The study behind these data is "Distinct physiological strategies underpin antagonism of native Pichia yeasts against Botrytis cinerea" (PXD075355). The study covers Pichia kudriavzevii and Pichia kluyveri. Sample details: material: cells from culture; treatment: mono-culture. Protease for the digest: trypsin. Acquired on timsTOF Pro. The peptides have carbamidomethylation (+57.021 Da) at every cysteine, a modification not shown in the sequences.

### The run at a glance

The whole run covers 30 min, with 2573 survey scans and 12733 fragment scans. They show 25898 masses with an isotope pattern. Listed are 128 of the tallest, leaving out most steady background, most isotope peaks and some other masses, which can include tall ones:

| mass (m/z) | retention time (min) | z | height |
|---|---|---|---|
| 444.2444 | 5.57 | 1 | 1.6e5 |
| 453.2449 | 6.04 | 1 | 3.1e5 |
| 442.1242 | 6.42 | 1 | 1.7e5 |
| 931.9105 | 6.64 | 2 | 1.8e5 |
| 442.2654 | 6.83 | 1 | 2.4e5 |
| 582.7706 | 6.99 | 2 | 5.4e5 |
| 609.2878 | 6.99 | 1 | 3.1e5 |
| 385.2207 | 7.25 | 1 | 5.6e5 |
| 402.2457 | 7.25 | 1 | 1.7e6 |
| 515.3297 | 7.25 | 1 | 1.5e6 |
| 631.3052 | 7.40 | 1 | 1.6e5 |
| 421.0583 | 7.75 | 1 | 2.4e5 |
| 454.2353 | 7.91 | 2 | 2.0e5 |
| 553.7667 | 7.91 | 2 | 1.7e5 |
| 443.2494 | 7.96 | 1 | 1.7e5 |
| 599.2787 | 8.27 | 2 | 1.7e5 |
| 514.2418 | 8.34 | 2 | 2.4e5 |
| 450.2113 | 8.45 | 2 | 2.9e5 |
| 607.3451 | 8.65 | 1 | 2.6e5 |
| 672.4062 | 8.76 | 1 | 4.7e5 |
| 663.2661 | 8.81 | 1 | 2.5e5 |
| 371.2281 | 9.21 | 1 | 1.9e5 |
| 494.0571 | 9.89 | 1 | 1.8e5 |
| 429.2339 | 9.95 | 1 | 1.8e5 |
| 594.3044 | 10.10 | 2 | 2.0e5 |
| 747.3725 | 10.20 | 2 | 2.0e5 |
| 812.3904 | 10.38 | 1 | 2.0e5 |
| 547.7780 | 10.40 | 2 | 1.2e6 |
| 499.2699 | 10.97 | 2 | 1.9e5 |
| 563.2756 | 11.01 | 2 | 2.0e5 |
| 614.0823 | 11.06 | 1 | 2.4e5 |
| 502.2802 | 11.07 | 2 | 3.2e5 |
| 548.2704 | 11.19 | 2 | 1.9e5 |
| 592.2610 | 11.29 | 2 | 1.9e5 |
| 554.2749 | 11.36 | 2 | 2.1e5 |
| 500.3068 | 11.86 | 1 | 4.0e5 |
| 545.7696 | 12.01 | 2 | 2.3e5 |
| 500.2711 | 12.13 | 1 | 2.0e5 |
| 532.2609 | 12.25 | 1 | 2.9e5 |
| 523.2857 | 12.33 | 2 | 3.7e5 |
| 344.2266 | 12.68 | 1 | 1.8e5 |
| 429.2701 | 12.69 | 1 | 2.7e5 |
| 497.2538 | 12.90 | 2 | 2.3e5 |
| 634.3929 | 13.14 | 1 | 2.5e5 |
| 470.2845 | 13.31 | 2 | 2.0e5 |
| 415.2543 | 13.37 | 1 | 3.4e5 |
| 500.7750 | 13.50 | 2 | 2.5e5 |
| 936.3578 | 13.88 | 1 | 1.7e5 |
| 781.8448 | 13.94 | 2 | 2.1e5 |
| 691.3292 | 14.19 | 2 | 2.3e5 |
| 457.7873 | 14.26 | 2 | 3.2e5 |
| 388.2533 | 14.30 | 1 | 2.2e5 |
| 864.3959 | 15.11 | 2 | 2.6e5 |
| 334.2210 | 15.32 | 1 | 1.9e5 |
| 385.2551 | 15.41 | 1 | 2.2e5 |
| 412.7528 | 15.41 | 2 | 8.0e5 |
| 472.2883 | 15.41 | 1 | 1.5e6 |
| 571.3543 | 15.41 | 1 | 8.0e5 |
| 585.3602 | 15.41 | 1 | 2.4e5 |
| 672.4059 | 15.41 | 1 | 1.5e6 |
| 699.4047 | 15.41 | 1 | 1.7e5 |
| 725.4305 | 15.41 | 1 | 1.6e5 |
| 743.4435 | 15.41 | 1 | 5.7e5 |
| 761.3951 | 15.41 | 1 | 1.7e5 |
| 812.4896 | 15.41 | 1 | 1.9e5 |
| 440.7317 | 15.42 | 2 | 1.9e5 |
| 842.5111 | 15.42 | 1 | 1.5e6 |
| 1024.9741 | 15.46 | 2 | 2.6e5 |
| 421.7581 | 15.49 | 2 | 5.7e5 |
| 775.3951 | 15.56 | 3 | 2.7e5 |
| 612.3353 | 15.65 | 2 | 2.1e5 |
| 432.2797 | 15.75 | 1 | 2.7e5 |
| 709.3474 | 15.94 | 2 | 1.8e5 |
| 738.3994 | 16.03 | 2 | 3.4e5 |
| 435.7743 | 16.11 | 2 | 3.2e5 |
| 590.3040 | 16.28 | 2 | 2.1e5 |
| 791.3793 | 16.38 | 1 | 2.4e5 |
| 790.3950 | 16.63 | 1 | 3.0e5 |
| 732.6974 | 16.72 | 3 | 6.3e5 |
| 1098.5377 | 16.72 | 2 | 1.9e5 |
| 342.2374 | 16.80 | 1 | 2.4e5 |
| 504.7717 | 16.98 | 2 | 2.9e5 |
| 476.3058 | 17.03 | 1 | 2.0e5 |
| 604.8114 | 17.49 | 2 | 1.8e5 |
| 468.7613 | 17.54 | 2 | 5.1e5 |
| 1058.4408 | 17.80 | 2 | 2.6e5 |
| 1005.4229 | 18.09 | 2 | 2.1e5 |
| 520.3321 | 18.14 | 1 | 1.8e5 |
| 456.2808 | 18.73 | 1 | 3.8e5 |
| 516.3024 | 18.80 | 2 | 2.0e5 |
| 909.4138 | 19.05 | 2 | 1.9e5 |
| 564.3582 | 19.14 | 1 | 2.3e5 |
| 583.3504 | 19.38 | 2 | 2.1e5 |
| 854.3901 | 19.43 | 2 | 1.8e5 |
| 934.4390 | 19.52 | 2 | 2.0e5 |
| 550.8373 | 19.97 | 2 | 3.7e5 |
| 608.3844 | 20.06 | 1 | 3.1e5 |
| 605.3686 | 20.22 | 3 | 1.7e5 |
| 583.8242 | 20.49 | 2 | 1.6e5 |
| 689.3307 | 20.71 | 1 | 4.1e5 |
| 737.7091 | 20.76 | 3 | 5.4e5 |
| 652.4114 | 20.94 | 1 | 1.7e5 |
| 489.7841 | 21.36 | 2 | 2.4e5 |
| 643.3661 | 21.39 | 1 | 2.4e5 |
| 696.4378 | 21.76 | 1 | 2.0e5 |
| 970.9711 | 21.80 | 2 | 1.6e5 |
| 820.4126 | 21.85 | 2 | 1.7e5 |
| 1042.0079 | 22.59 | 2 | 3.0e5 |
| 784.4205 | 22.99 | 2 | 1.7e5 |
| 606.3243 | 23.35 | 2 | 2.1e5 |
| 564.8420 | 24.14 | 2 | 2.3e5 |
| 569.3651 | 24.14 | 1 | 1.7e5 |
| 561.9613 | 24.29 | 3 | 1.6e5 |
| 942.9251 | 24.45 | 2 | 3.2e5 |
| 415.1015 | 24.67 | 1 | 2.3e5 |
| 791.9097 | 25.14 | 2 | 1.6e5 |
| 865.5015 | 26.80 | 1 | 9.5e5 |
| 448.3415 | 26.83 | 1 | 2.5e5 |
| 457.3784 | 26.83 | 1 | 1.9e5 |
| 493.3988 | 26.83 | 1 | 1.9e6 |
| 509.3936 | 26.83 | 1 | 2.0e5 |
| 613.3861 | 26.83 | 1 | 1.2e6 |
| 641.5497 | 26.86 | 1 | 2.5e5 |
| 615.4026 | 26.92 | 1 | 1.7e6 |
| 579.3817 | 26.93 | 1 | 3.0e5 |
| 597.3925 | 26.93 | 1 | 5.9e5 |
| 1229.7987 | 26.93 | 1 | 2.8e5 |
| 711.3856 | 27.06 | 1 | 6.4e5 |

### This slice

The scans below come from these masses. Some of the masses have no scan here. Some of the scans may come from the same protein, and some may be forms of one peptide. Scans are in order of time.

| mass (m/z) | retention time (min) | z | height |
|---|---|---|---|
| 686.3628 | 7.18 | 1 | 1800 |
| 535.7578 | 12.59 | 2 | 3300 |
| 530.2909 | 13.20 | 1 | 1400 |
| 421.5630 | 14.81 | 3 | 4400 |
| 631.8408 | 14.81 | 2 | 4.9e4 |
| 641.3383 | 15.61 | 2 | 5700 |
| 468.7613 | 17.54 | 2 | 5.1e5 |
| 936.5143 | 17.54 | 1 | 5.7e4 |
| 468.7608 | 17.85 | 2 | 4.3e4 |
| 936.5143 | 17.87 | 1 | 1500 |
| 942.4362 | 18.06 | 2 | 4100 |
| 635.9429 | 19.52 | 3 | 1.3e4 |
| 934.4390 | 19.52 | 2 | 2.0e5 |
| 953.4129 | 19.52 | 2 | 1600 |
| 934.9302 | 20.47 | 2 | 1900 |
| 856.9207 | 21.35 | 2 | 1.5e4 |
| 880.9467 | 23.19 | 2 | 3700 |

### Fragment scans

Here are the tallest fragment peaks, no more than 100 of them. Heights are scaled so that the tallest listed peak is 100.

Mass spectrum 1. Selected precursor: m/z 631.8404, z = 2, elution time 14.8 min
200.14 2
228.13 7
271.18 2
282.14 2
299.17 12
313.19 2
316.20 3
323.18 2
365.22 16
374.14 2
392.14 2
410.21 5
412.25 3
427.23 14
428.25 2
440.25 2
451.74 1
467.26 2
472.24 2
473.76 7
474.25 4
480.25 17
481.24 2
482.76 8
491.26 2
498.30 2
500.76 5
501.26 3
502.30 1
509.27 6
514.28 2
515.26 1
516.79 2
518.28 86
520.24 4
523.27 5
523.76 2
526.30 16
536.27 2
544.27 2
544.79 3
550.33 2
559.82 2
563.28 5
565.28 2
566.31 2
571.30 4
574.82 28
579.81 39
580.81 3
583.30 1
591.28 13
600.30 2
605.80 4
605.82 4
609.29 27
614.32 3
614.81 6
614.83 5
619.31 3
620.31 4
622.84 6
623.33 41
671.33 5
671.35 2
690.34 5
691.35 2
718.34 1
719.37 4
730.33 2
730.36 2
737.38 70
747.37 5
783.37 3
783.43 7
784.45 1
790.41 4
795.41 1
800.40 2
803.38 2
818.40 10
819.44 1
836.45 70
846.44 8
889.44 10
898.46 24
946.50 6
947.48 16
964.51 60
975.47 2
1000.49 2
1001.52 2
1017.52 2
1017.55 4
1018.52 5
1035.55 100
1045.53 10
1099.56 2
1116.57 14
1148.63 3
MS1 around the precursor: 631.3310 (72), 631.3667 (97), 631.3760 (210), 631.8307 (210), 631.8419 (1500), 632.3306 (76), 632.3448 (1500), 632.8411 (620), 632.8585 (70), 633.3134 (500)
Leading candidate: NLAQVKEDFAK
Confidence: 99%
Interpreted peaks: 365.22 y3; 480.25 y4; 609.29 y5; 737.38 y6; 836.45 y7; 964.51 y8; 482.76 y8(2+); 1035.55 y9; 518.28 y9(2+); 1148.63 y10; 574.82 y10(2+); 228.13 b2; 299.17 b3; 427.23 b4; 526.30 b5; 783.43 b7; 898.46 b8; 1045.53 b9; 523.27 b9(2+); 1116.57 b10; 591.28 y5-H2O; 719.37 y6-H2O; 946.50 y8-H2O; 947.48 y8-NH3; 473.76 y8-H2O(2+); 474.25 y8-NH3(2+); 1018.52 y9-NH3; 282.14 b3-NH3; 410.21 b4-NH3; 509.27 b5-NH3; 200.14 a2; 271.18 a3; 498.30 a5; 622.84 prec-H2O(2+); 623.33 prec-NH3(2+); 374.14 internal EDF-H2O; 392.14 internal EDF; 412.25 internal LAQV; 520.24 internal KEDF

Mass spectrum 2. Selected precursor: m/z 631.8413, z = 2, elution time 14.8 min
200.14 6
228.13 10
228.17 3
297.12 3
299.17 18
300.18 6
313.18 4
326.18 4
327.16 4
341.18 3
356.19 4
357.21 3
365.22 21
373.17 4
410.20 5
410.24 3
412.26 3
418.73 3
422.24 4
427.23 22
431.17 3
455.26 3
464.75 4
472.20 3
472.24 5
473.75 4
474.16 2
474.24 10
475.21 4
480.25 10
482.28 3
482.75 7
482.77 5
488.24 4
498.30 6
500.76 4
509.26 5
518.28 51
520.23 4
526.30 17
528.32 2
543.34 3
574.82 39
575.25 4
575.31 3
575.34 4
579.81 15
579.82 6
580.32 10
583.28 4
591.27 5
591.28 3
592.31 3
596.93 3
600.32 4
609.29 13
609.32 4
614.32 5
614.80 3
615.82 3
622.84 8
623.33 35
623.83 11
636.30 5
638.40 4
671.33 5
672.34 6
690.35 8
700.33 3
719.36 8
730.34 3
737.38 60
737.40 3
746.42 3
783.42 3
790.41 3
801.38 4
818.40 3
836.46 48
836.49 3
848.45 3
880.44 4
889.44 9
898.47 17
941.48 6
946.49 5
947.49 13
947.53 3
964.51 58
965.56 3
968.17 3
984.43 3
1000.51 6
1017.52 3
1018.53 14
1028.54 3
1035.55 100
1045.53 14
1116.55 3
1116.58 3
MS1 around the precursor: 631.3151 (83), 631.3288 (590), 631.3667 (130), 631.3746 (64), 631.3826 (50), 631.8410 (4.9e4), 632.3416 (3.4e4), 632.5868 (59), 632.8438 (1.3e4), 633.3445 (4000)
The same precursor as scan 1 and at about the same time. Shared peaks include that scan's y5, y6, y7, y8, y8(2+), y9, y9(2+) and y10(2+).
Leading candidate: NLAQVKEDFAK
Confidence: 99%
Interpreted peaks: 365.22 y3; 480.25 y4; 609.29 y5; 737.38 y6; 836.46 y7; 418.73 y7(2+); 964.51 y8; 482.75 y8(2+); 1035.55 y9; 518.28 y9(2+); 574.82 y10(2+); 228.13 b2; 299.17 b3; 427.23 b4; 526.30 b5; 783.42 b7; 898.47 b8; 1045.53 b9; 1116.58 b10; 591.27 y5-H2O; 719.36 y6-H2O; 946.49 y8-H2O; 947.49 y8-NH3; 473.75 y8-H2O(2+); 474.24 y8-NH3(2+); 1017.52 y9-H2O; 1018.53 y9-NH3; 410.20 b4-NH3; 509.26 b5-NH3; 880.44 b8-H2O; 200.14 a2; 498.30 a5; 622.84 prec-H2O(2+); 623.33 prec-NH3(2+); 228.17 internal VK; 472.24 internal VKED

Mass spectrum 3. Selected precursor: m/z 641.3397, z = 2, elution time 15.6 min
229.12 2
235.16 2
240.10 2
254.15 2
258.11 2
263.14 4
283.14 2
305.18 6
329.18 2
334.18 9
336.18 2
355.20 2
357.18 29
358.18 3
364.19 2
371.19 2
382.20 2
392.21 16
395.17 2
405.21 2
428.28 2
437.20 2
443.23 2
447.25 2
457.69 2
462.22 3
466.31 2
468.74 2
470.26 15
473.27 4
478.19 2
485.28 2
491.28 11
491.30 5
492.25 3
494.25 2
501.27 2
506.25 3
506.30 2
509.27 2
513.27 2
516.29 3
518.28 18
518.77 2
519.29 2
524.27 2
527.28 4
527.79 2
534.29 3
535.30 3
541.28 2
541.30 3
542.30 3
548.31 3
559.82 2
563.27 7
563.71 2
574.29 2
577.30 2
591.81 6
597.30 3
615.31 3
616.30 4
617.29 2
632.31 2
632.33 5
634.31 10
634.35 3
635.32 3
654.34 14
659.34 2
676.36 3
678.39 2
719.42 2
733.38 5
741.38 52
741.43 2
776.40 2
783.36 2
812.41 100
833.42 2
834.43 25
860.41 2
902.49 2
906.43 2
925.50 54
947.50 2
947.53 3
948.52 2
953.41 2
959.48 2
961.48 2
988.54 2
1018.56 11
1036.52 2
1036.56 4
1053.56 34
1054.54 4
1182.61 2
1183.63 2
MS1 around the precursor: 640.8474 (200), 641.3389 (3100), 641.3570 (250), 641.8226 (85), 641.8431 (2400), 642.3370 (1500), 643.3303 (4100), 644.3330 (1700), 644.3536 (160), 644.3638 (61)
Leading candidate: VEQIASYVSTGK
Confidence: 99%
Interpreted peaks: 305.18 y3; 392.21 y4; 491.28 y5; 654.34 y6; 741.38 y7; 371.19 y7(2+); 812.41 y8; 925.50 y9; 1053.56 y10; 527.28 y10(2+); 1182.61 y11; 591.81 y11(2+); 229.12 b2; 357.18 b3; 470.26 b4; 541.30 b5; 473.27 y5-H2O; 1036.52 y10-NH3; 518.28 y10-H2O(2+); 518.77 y10-NH3(2+); 524.27 b5-NH3; 959.48 b9-H2O; 329.18 a3; 632.33 prec-H2O(2+); 263.14 internal YV; 437.20 internal SYVS

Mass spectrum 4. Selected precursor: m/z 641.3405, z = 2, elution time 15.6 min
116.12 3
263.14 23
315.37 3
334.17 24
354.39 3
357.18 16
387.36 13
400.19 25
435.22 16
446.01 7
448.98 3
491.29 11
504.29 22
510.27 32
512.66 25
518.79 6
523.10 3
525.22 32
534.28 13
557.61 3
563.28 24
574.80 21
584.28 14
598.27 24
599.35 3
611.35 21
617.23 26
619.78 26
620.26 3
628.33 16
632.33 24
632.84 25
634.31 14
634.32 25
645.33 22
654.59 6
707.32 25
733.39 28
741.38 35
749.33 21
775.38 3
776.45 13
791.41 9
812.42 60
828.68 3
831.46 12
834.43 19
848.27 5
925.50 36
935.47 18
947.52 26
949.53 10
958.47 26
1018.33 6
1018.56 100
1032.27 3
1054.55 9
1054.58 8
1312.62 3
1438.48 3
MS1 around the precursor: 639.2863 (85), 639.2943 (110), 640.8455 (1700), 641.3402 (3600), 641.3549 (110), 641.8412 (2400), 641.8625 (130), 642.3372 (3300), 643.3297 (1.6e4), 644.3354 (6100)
The same precursor as scan 3 and at about the same time. The peaks in common include that scan's b3, y5, y7, y8 and y9.
Leading candidate: VEQIASYVSTGK
Confidence: 70%
Interpreted peaks: 491.29 y5; 741.38 y7; 812.42 y8; 925.50 y9; 357.18 b3; 628.33 b6

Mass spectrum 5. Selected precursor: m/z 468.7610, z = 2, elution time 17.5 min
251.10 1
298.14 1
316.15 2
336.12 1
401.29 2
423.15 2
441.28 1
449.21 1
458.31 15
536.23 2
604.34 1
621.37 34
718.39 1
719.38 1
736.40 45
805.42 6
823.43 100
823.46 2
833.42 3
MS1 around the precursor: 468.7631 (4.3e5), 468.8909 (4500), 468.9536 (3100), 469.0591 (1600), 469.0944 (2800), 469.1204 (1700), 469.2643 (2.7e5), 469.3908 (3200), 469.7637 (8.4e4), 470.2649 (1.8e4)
Leading candidate: ISDYGLIR
Confidence: 99%
Interpreted peaks: 401.29 y3; 458.31 y4; 621.37 y5; 736.40 y6; 823.43 y7; 316.15 b3; 536.23 b5; 441.28 y4-NH3; 604.34 y5-NH3; 718.39 y6-H2O; 719.38 y6-NH3; 805.42 y7-H2O; 298.14 b3-H2O; 336.12 internal DYG; 423.15 internal SDYG; 449.21 internal DYGL

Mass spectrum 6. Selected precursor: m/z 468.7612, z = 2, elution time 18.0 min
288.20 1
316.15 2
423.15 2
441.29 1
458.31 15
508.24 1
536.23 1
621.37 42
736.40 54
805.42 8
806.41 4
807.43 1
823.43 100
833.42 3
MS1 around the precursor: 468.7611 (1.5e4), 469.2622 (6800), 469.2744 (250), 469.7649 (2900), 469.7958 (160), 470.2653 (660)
The same precursor as scan 5 and at about the same time. The peaks in common include that scan's b3, b5, y4, y5, y6 and y7.
Leading candidate: ISDYGLIR
Confidence: 99%
Interpreted peaks: 288.20 y2; 458.31 y4; 621.37 y5; 736.40 y6; 823.43 y7; 316.15 b3; 536.23 b5; 441.29 y4-NH3; 805.42 y7-H2O; 806.41 y7-NH3; 508.24 a5; 423.15 internal SDYG

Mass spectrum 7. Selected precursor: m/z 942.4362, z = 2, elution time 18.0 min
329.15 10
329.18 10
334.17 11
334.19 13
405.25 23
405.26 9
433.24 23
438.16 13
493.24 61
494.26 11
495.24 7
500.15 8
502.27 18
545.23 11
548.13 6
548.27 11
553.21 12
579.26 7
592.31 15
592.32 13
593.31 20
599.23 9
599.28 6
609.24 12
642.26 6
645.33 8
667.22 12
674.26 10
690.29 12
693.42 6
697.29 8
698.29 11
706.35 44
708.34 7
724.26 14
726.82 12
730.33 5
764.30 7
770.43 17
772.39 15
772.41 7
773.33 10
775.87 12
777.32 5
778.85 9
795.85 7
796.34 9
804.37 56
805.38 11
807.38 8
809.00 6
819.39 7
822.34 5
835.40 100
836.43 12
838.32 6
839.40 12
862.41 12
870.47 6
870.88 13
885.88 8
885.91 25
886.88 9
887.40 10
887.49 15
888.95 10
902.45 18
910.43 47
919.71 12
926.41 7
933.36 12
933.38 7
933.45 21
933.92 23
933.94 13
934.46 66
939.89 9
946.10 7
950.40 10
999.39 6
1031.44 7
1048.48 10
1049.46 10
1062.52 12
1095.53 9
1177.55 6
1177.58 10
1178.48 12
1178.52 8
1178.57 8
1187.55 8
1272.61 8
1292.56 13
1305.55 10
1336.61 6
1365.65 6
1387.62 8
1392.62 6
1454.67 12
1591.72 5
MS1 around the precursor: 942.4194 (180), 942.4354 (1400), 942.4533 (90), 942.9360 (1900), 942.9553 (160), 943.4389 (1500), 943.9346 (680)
Leading candidate: LYGVDCNQVENVM[Oxidation]QAK
Confidence: 99%
Interpreted peaks: 493.24 y4; 592.31 y5; 706.35 y6; 835.40 y7; 934.46 y8; 1062.52 y9; 1336.61 y11; 804.37 y14(2+); 885.91 y15(2+); 334.17 b3; 433.24 b4; 548.27 b5; 822.34 b7; 950.40 b8; 1049.46 b9; 1178.52 b10; 1292.56 b11; 329.18 y3-NH3; 870.47 y8-CH4SO; 1387.62 y12-CH4SO; 795.85 y14-NH3(2+); 690.29 b6-H2O; 933.38 b8-NH3; 1031.44 b9-H2O; 910.43 prec-CH4SO(2+); 933.92 prec-NH3(2+)

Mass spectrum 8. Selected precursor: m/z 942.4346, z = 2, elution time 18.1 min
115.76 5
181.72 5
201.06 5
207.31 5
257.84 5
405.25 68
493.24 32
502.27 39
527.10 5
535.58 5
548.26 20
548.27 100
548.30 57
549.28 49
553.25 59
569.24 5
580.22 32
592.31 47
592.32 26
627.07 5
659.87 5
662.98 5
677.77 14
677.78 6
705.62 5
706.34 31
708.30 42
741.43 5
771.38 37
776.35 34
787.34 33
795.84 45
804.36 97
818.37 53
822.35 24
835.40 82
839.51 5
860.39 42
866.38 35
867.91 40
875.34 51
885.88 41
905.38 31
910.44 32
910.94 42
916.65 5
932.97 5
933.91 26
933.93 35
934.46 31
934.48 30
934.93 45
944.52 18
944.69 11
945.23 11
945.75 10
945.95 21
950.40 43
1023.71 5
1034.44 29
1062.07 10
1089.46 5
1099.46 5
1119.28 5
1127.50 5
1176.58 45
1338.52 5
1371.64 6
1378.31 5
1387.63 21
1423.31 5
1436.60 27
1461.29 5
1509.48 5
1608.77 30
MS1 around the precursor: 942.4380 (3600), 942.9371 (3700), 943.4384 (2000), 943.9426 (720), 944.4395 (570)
The same precursor as scan 7 and at about the same time. The peaks in common include that scan's b7, b8, y4, y5, y6, y7, y8 and y14(2+).
Leading candidate: LYGVDCNQVENVM[Oxidation]QAK
Confidence: 99%
Interpreted peaks: 493.24 y4; 592.31 y5; 706.34 y6; 835.40 y7; 934.46 y8; 1176.58 y10; 804.36 y14(2+); 885.88 y15(2+); 548.27 b5; 708.30 b6; 822.35 b7; 950.40 b8; 818.37 y7-NH3; 1387.63 y12-CH4SO; 795.84 y14-NH3(2+); 933.91 prec-NH3(2+)

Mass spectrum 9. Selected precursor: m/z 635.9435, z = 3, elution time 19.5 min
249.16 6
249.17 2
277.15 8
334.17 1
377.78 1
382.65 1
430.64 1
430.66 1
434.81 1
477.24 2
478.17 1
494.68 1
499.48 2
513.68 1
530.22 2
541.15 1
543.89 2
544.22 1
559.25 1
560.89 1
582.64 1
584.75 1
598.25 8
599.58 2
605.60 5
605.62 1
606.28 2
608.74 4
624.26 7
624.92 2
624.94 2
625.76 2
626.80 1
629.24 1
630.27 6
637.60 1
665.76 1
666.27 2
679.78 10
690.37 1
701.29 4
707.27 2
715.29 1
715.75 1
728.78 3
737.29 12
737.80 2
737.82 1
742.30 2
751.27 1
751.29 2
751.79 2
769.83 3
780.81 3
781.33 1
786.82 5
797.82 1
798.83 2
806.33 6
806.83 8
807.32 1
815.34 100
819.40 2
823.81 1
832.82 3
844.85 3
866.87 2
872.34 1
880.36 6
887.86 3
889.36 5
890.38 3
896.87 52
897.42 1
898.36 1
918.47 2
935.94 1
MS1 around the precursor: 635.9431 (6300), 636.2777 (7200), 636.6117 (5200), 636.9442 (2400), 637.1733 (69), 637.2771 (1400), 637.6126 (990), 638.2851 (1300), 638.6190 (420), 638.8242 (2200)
Compared with scan 7, the neutral mass is about 21.95 Da heavier. The peaks in common include that scan's b3. Shifted by that mass, divided by the ion's charge: that scan's y14(2+) to 815.34, y15(2+) to 896.87.
Leading candidate: LYGVDCNQVENVMQAK + a calcium ion in place of two protons (+37.947 Da) (site open)
Confidence: 90%
Interpreted peaks: 477.24 y4; 690.37 y6; 819.40 y7; 918.47 y8; 737.29 y12(2+); 786.82 y13(2+); 815.34 y14(2+); 543.89 y14(3+); 896.87 y15(2+); 598.25 y15(3+); 277.15 b2; 334.17 b3; 728.78 y12-NH3(2+); 806.33 y14-H2O(2+); 806.83 y14-NH3(2+); 887.86 y15-H2O(2+); 249.16 a2; 630.27 prec-NH3(3+)

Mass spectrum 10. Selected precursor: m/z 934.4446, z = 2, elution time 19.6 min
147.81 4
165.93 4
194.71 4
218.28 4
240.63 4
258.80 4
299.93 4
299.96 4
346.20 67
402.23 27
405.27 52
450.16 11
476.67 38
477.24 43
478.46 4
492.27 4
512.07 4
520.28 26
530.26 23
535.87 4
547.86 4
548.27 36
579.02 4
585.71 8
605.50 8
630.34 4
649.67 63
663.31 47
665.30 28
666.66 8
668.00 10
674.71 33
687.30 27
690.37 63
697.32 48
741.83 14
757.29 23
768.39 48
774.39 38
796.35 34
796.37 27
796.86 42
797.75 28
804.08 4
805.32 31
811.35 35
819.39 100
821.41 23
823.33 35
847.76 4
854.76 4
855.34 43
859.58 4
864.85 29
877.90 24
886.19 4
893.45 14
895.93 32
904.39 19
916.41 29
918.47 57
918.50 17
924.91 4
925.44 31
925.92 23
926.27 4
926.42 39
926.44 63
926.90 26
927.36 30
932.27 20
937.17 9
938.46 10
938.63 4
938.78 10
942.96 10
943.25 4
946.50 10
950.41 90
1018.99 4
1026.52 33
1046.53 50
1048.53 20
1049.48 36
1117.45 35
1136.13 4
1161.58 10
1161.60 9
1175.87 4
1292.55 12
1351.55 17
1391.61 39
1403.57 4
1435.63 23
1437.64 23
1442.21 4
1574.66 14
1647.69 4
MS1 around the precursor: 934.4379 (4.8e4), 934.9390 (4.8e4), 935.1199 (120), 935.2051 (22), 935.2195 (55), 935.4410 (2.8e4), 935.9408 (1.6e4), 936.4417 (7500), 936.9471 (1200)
Against scan 8, this peptide measures about 15.98 Da lighter. Shared peaks include that scan's b5 and b8. Shifted by that mass, divided by the ion's charge: that scan's y6 to 690.37, y8 to 918.47, y14(2+) to 796.37, y15(2+) to 877.90.
Leading candidate: LYGVDCNQVENVMQAK
Confidence: 90%
Interpreted peaks: 477.24 y4; 690.37 y6; 819.39 y7; 918.47 y8; 1046.53 y9; 1435.63 y12; 796.37 y14(2+); 877.90 y15(2+); 548.27 b5; 950.41 b8; 1049.48 b9; 1292.55 b11; 1391.61 b12; 1574.66 y14-NH3; 530.26 b5-H2O; 805.32 b7-NH3; 520.28 a5; 925.44 prec-H2O(2+); 925.92 prec-NH3(2+); 926.42 prec-NH3(2+) 13C

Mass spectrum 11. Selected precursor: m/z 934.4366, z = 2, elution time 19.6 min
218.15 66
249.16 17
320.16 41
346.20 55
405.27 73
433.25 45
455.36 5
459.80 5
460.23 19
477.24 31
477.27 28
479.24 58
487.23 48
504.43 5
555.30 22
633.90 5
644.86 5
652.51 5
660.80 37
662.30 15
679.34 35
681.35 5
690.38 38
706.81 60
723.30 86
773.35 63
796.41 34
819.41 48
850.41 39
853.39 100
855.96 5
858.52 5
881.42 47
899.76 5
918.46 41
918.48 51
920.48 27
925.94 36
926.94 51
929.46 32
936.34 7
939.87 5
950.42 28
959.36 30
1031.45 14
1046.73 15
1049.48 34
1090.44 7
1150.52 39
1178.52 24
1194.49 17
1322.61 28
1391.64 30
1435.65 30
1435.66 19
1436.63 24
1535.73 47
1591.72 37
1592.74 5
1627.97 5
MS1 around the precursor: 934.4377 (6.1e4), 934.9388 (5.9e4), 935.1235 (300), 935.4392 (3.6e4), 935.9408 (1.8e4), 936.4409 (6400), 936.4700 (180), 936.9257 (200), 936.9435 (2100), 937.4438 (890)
The same precursor as scan 10 and at about the same time. The peaks in common include that scan's b8, b9, y4, y7, y8 and y12.
Leading candidate: LYGVDCNQVENVMQAK
Confidence: 99%
Interpreted peaks: 218.15 y2; 477.24 y4; 819.41 y7; 918.48 y8; 660.80 y11(2+); 1435.65 y12; 1591.72 y14; 433.25 b4; 950.42 b8; 1049.48 b9; 1178.52 b10; 1391.64 b12; 460.23 y4-NH3; 1031.45 b9-H2O; 249.16 a2; 1150.52 a10; 925.94 prec-NH3(2+); 320.16 internal YGV

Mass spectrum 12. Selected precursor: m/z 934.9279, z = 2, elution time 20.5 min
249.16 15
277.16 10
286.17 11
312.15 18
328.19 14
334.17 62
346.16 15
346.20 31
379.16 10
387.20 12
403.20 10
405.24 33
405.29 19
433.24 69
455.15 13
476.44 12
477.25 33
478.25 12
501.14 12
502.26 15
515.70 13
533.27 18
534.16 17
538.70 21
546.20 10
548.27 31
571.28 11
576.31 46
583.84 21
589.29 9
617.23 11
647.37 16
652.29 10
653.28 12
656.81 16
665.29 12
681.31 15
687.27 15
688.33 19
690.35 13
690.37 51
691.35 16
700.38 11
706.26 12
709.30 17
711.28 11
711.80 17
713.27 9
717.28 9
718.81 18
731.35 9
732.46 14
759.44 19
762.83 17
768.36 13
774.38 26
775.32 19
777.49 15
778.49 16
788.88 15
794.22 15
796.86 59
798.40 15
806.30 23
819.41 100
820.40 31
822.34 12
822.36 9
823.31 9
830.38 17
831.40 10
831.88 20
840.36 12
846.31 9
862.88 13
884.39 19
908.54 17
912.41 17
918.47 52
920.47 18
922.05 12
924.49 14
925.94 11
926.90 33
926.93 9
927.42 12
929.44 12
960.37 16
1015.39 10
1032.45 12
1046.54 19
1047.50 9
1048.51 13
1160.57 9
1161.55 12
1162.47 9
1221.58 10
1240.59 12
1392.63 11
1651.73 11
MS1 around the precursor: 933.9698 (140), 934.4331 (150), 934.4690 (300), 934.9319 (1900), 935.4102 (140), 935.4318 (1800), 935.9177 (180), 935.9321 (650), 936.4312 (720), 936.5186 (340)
Compared with scan 10, the neutral mass is about 0.97 Da heavier. The peaks in common include that scan's b5, y4, y6, y7, y8 and y9. Shifted by that mass, divided by the ion's charge: that scan's y14(2+) to 796.86.
Leading candidate: LYGVDCN[Deamidated]QVENVMQAK
Confidence: 80%
Runners-up: LYGVDCNQ[Deamidated]VENVMQAK 20%
The fragments leave the site open.
Interpreted peaks under the best match: 346.20 y3; 477.25 y4; 576.31 y5; 690.37 y6; 819.41 y7; 918.47 y8; 1046.54 y9; 1161.55 y10; 718.81 y12(2+); 796.86 y14(2+); 277.16 b2; 334.17 b3; 433.24 b4; 548.27 b5; 823.31 b7; 1392.63 b12; 1651.73 b14; 652.29 y11-H2O(2+); 806.30 b7-NH3; 1032.45 b9-H2O; 1162.47 b10-NH3; 249.16 a2; 925.94 prec-H2O(2+)

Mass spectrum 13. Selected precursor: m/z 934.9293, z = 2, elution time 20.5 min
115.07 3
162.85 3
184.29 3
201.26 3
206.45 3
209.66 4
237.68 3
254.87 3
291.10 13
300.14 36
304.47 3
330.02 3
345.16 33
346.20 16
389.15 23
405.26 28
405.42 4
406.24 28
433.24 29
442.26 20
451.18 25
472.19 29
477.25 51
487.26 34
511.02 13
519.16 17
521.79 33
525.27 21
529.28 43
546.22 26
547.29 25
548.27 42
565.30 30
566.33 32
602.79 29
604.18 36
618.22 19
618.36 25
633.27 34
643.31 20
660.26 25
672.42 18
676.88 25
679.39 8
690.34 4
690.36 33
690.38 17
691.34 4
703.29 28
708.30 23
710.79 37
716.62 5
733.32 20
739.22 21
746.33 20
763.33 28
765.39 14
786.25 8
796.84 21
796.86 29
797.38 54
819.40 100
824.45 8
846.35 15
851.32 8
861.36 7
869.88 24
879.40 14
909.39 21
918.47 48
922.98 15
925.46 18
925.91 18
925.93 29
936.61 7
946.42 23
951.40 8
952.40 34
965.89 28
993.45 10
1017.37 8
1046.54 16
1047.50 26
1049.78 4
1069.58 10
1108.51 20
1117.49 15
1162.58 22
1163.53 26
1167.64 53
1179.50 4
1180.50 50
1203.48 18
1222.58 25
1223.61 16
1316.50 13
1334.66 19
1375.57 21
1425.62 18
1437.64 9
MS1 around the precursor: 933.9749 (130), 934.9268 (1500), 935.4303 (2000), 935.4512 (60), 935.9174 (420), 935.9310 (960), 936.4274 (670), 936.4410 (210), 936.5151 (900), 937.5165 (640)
Compared with scan 10, this peptide measures about 0.97 Da heavier. Recurring here: scan 10's b5, y4, y6, y7 and y8. Shifted by that mass, divided by the ion's charge: that scan's b8 to 951.40, y9 to 1047.50, y14(2+) to 796.86.
Leading candidate: LYGVDCNQ[Deamidated]VENVMQAK
Confidence: 60%
Runners-up: LYGVDCN[Deamidated]QVENVMQAK 40%
The fragments leave the site open.
Interpreted peaks under the best match: 346.20 y3; 477.25 y4; 690.36 y6; 819.40 y7; 918.47 y8; 1047.50 y9; 796.86 y14(2+); 433.24 b4; 548.27 b5; 708.30 b6; 951.40 b8; 1179.50 b10; 869.88 y15-NH3(2+); 1375.57 b12-NH3; 925.93 prec-H2O(2+); 345.16 internal NVM

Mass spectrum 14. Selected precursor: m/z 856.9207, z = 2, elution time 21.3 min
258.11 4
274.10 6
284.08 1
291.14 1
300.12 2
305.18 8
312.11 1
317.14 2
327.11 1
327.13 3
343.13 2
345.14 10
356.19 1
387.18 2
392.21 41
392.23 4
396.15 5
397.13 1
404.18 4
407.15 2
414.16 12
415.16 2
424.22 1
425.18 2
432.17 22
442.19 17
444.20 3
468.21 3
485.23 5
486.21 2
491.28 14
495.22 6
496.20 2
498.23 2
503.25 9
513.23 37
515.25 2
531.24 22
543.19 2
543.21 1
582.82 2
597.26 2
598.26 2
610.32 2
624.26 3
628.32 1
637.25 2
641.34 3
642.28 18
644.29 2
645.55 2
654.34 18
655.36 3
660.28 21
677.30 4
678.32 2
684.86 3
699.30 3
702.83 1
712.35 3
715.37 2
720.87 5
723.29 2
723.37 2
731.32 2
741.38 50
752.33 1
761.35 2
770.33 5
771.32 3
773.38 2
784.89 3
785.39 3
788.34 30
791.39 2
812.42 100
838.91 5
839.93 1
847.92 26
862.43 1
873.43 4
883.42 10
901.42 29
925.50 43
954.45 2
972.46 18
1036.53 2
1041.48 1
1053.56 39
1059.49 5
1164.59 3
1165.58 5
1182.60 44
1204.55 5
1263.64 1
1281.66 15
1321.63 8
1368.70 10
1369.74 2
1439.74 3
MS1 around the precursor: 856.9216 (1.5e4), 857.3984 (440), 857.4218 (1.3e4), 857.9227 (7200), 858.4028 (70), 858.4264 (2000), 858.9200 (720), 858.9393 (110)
Compared with scan 3, this peptide measures about 431.16 Da heavier. Recurring here: that scan's y4, y5, y6, y7, y8, y9, y10 and y11. Moved by the same mass: scan 3's b2 to 660.28 (b7 here), b3 to 788.34 (b8 here), b4 to 901.42 (b9 here), b5 to 972.46 (b10 here).
Leading candidate: SGEASVEQIASYVSTGK
Confidence: 99%
Interpreted peaks: 305.18 y3; 392.21 y4; 491.28 y5; 654.34 y6; 741.38 y7; 812.42 y8; 925.50 y9; 1053.56 y10; 1182.60 y11; 1281.66 y12; 641.34 y12(2+); 1368.70 y13; 684.86 y13(2+); 1439.74 y14; 784.89 y15(2+); 274.10 b3; 345.14 b4; 432.17 b5; 531.24 b6; 660.28 b7; 788.34 b8; 901.42 b9; 972.46 b10; 1059.49 b11; 1321.63 b13; 723.37 y7-H2O; 1036.53 y10-NH3; 1164.59 y11-H2O; 1165.58 y11-NH3; 1263.64 y12-H2O; 327.13 b4-H2O; 414.16 b5-H2O; 513.23 b6-H2O; 642.28 b7-H2O; 770.33 b8-H2O; 771.32 b8-NH3; 883.42 b9-H2O; 954.45 b10-H2O; 1041.48 b11-H2O; 1204.55 b12-H2O; 317.14 a4; 404.18 a5; 503.25 a6; 873.43 a9; 847.92 prec-H2O(2+); 258.11 internal EQ; 785.39 y15(2+) 13C

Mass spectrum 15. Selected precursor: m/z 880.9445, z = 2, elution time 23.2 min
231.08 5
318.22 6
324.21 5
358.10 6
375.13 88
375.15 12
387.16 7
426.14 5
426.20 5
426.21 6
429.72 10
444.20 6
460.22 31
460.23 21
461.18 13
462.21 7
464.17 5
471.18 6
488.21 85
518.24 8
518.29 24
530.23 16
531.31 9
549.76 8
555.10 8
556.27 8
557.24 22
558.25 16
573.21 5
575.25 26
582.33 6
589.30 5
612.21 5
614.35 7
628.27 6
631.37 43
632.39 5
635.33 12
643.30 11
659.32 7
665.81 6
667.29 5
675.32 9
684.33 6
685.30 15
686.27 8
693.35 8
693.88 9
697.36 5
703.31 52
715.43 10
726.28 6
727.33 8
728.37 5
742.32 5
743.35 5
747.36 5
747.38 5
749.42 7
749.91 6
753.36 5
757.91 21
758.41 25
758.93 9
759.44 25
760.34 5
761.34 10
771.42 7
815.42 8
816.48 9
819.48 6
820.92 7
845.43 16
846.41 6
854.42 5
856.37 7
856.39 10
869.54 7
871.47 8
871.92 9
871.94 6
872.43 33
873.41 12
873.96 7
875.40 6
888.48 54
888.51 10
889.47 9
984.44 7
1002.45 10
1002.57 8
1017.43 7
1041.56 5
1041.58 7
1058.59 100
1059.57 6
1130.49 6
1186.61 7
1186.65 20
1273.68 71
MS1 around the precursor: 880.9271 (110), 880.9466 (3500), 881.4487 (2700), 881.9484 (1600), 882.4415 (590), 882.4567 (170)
Leading candidate: MDQISQGIEQLSNAVK
Confidence: 99%
Interpreted peaks: 518.29 y5; 631.37 y6; 759.44 y7; 888.48 y8; 1058.59 y10; 1186.65 y11; 1273.68 y12; 693.88 y13(2+); 757.91 y14(2+); 815.42 y15(2+); 375.13 b3; 488.21 b4; 575.25 b5; 703.31 b6; 760.34 b7; 873.41 b8; 1002.45 b9; 614.35 y6-NH3; 1041.56 y10-NH3; 358.10 b3-NH3; 471.18 b4-NH3; 557.24 b5-H2O; 685.30 b6-H2O; 686.27 b6-NH3; 742.32 b7-H2O; 856.39 b8-NH3; 984.44 b9-H2O; 460.22 a4; 675.32 a6; 871.94 prec-H2O(2+); 872.43 prec-NH3(2+); 758.41 y14(2+) 13C

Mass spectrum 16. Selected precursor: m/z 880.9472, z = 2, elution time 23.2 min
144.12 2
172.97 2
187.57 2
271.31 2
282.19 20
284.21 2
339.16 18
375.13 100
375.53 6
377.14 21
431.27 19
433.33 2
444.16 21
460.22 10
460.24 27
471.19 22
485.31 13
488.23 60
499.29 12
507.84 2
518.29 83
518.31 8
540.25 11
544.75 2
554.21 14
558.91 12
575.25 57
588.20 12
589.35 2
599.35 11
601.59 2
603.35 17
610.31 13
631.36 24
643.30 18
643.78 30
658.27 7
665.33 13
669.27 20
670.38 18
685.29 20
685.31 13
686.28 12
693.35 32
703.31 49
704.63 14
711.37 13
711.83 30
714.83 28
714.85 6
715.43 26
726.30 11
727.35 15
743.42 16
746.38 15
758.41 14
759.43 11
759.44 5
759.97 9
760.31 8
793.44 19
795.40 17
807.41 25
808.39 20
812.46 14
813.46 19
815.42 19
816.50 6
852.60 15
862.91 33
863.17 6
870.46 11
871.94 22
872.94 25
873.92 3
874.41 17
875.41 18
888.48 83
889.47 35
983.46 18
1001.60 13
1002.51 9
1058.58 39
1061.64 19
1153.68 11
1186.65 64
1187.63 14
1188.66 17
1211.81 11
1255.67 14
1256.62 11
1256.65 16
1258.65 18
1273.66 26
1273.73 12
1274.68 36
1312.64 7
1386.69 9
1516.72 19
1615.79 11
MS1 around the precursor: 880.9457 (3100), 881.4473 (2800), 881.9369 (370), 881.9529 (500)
Same precursor as scan 15 and at about the same time. The peaks in common include that scan's b6, y5, y7, y8, y10, y11, y12 and y15(2+).
Leading candidate: MDQISQGIEQLSNAVK
Confidence: 99%
Interpreted peaks: 431.27 y4; 518.29 y5; 759.44 y7; 888.48 y8; 1058.58 y10; 1186.65 y11; 1273.66 y12; 815.42 y15(2+); 375.13 b3; 488.23 b4; 575.25 b5; 703.31 b6; 870.46 y8-H2O; 1255.67 y12-H2O; 1256.65 y12-NH3; 471.19 b4-NH3; 685.29 b6-H2O; 686.28 b6-NH3; 1312.64 b12-H2O; 460.22 a4; 871.94 prec-H2O(2+)

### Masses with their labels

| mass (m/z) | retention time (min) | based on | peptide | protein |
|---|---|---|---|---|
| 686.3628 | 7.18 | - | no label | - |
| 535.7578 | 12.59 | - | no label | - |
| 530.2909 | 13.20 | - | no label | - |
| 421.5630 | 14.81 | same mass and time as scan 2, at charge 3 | NLAQVKEDFAK | Family 17 glucosidase (A0AAV5R9C2) |
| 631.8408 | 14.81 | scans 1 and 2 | NLAQVKEDFAK | Family 17 glucosidase (A0AAV5R9C2) |
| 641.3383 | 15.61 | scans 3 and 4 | VEQIASYVSTGK | Family 17 glucosidase (A0AAV5R9C2) |
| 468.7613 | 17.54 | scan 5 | ISDYGLIR | Family 17 glucosidase (A0AAV5R9C2) |
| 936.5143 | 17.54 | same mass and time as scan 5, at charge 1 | ISDYGLIR | Family 17 glucosidase (A0AAV5R9C2) |
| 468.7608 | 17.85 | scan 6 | ISDYGLIR | Family 17 glucosidase (A0AAV5R9C2) |
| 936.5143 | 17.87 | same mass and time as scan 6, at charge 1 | ISDYGLIR | Family 17 glucosidase (A0AAV5R9C2) |
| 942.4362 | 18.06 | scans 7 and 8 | LYGVDCNQVENVM[Oxidation]QAK | Family 17 glucosidase (A0AAV5R9C2) |
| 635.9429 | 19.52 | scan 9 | LYGVDCNQVENVMQAK with a calcium ion in place of two protons (+37.947 Da) (unlocalised) | Family 17 glucosidase (A0AAV5R9C2) |
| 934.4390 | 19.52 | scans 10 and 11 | LYGVDCNQVENVMQAK | Family 17 glucosidase (A0AAV5R9C2) |
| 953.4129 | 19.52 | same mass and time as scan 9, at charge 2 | LYGVDCNQVENVMQAK plus a calcium ion in place of two protons (+37.947 Da), site not determined | Family 17 glucosidase (A0AAV5R9C2) |
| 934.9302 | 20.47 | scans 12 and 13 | LYGVDCN[Deamidated]QVENVMQAK (site uncertain) | Family 17 glucosidase (A0AAV5R9C2) |
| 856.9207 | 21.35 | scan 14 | SGEASVEQIASYVSTGK | Family 17 glucosidase (A0AAV5R9C2) |
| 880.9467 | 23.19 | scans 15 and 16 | MDQISQGIEQLSNAVK | Family 17 glucosidase (A0AAV5R9C2) |

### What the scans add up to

- Scans 1, 2, 3, 5, 6, 7, 8, 9, 10, 11, 12, 13, 14, 15 and 16: 6 peptides of Family 17 glucosidase (DAPK24_045580, A0AAV5R9C2). These scans cover residues 130-164, 177-192 and 212-228 of its 362 residues. Scan 4 may belong here too.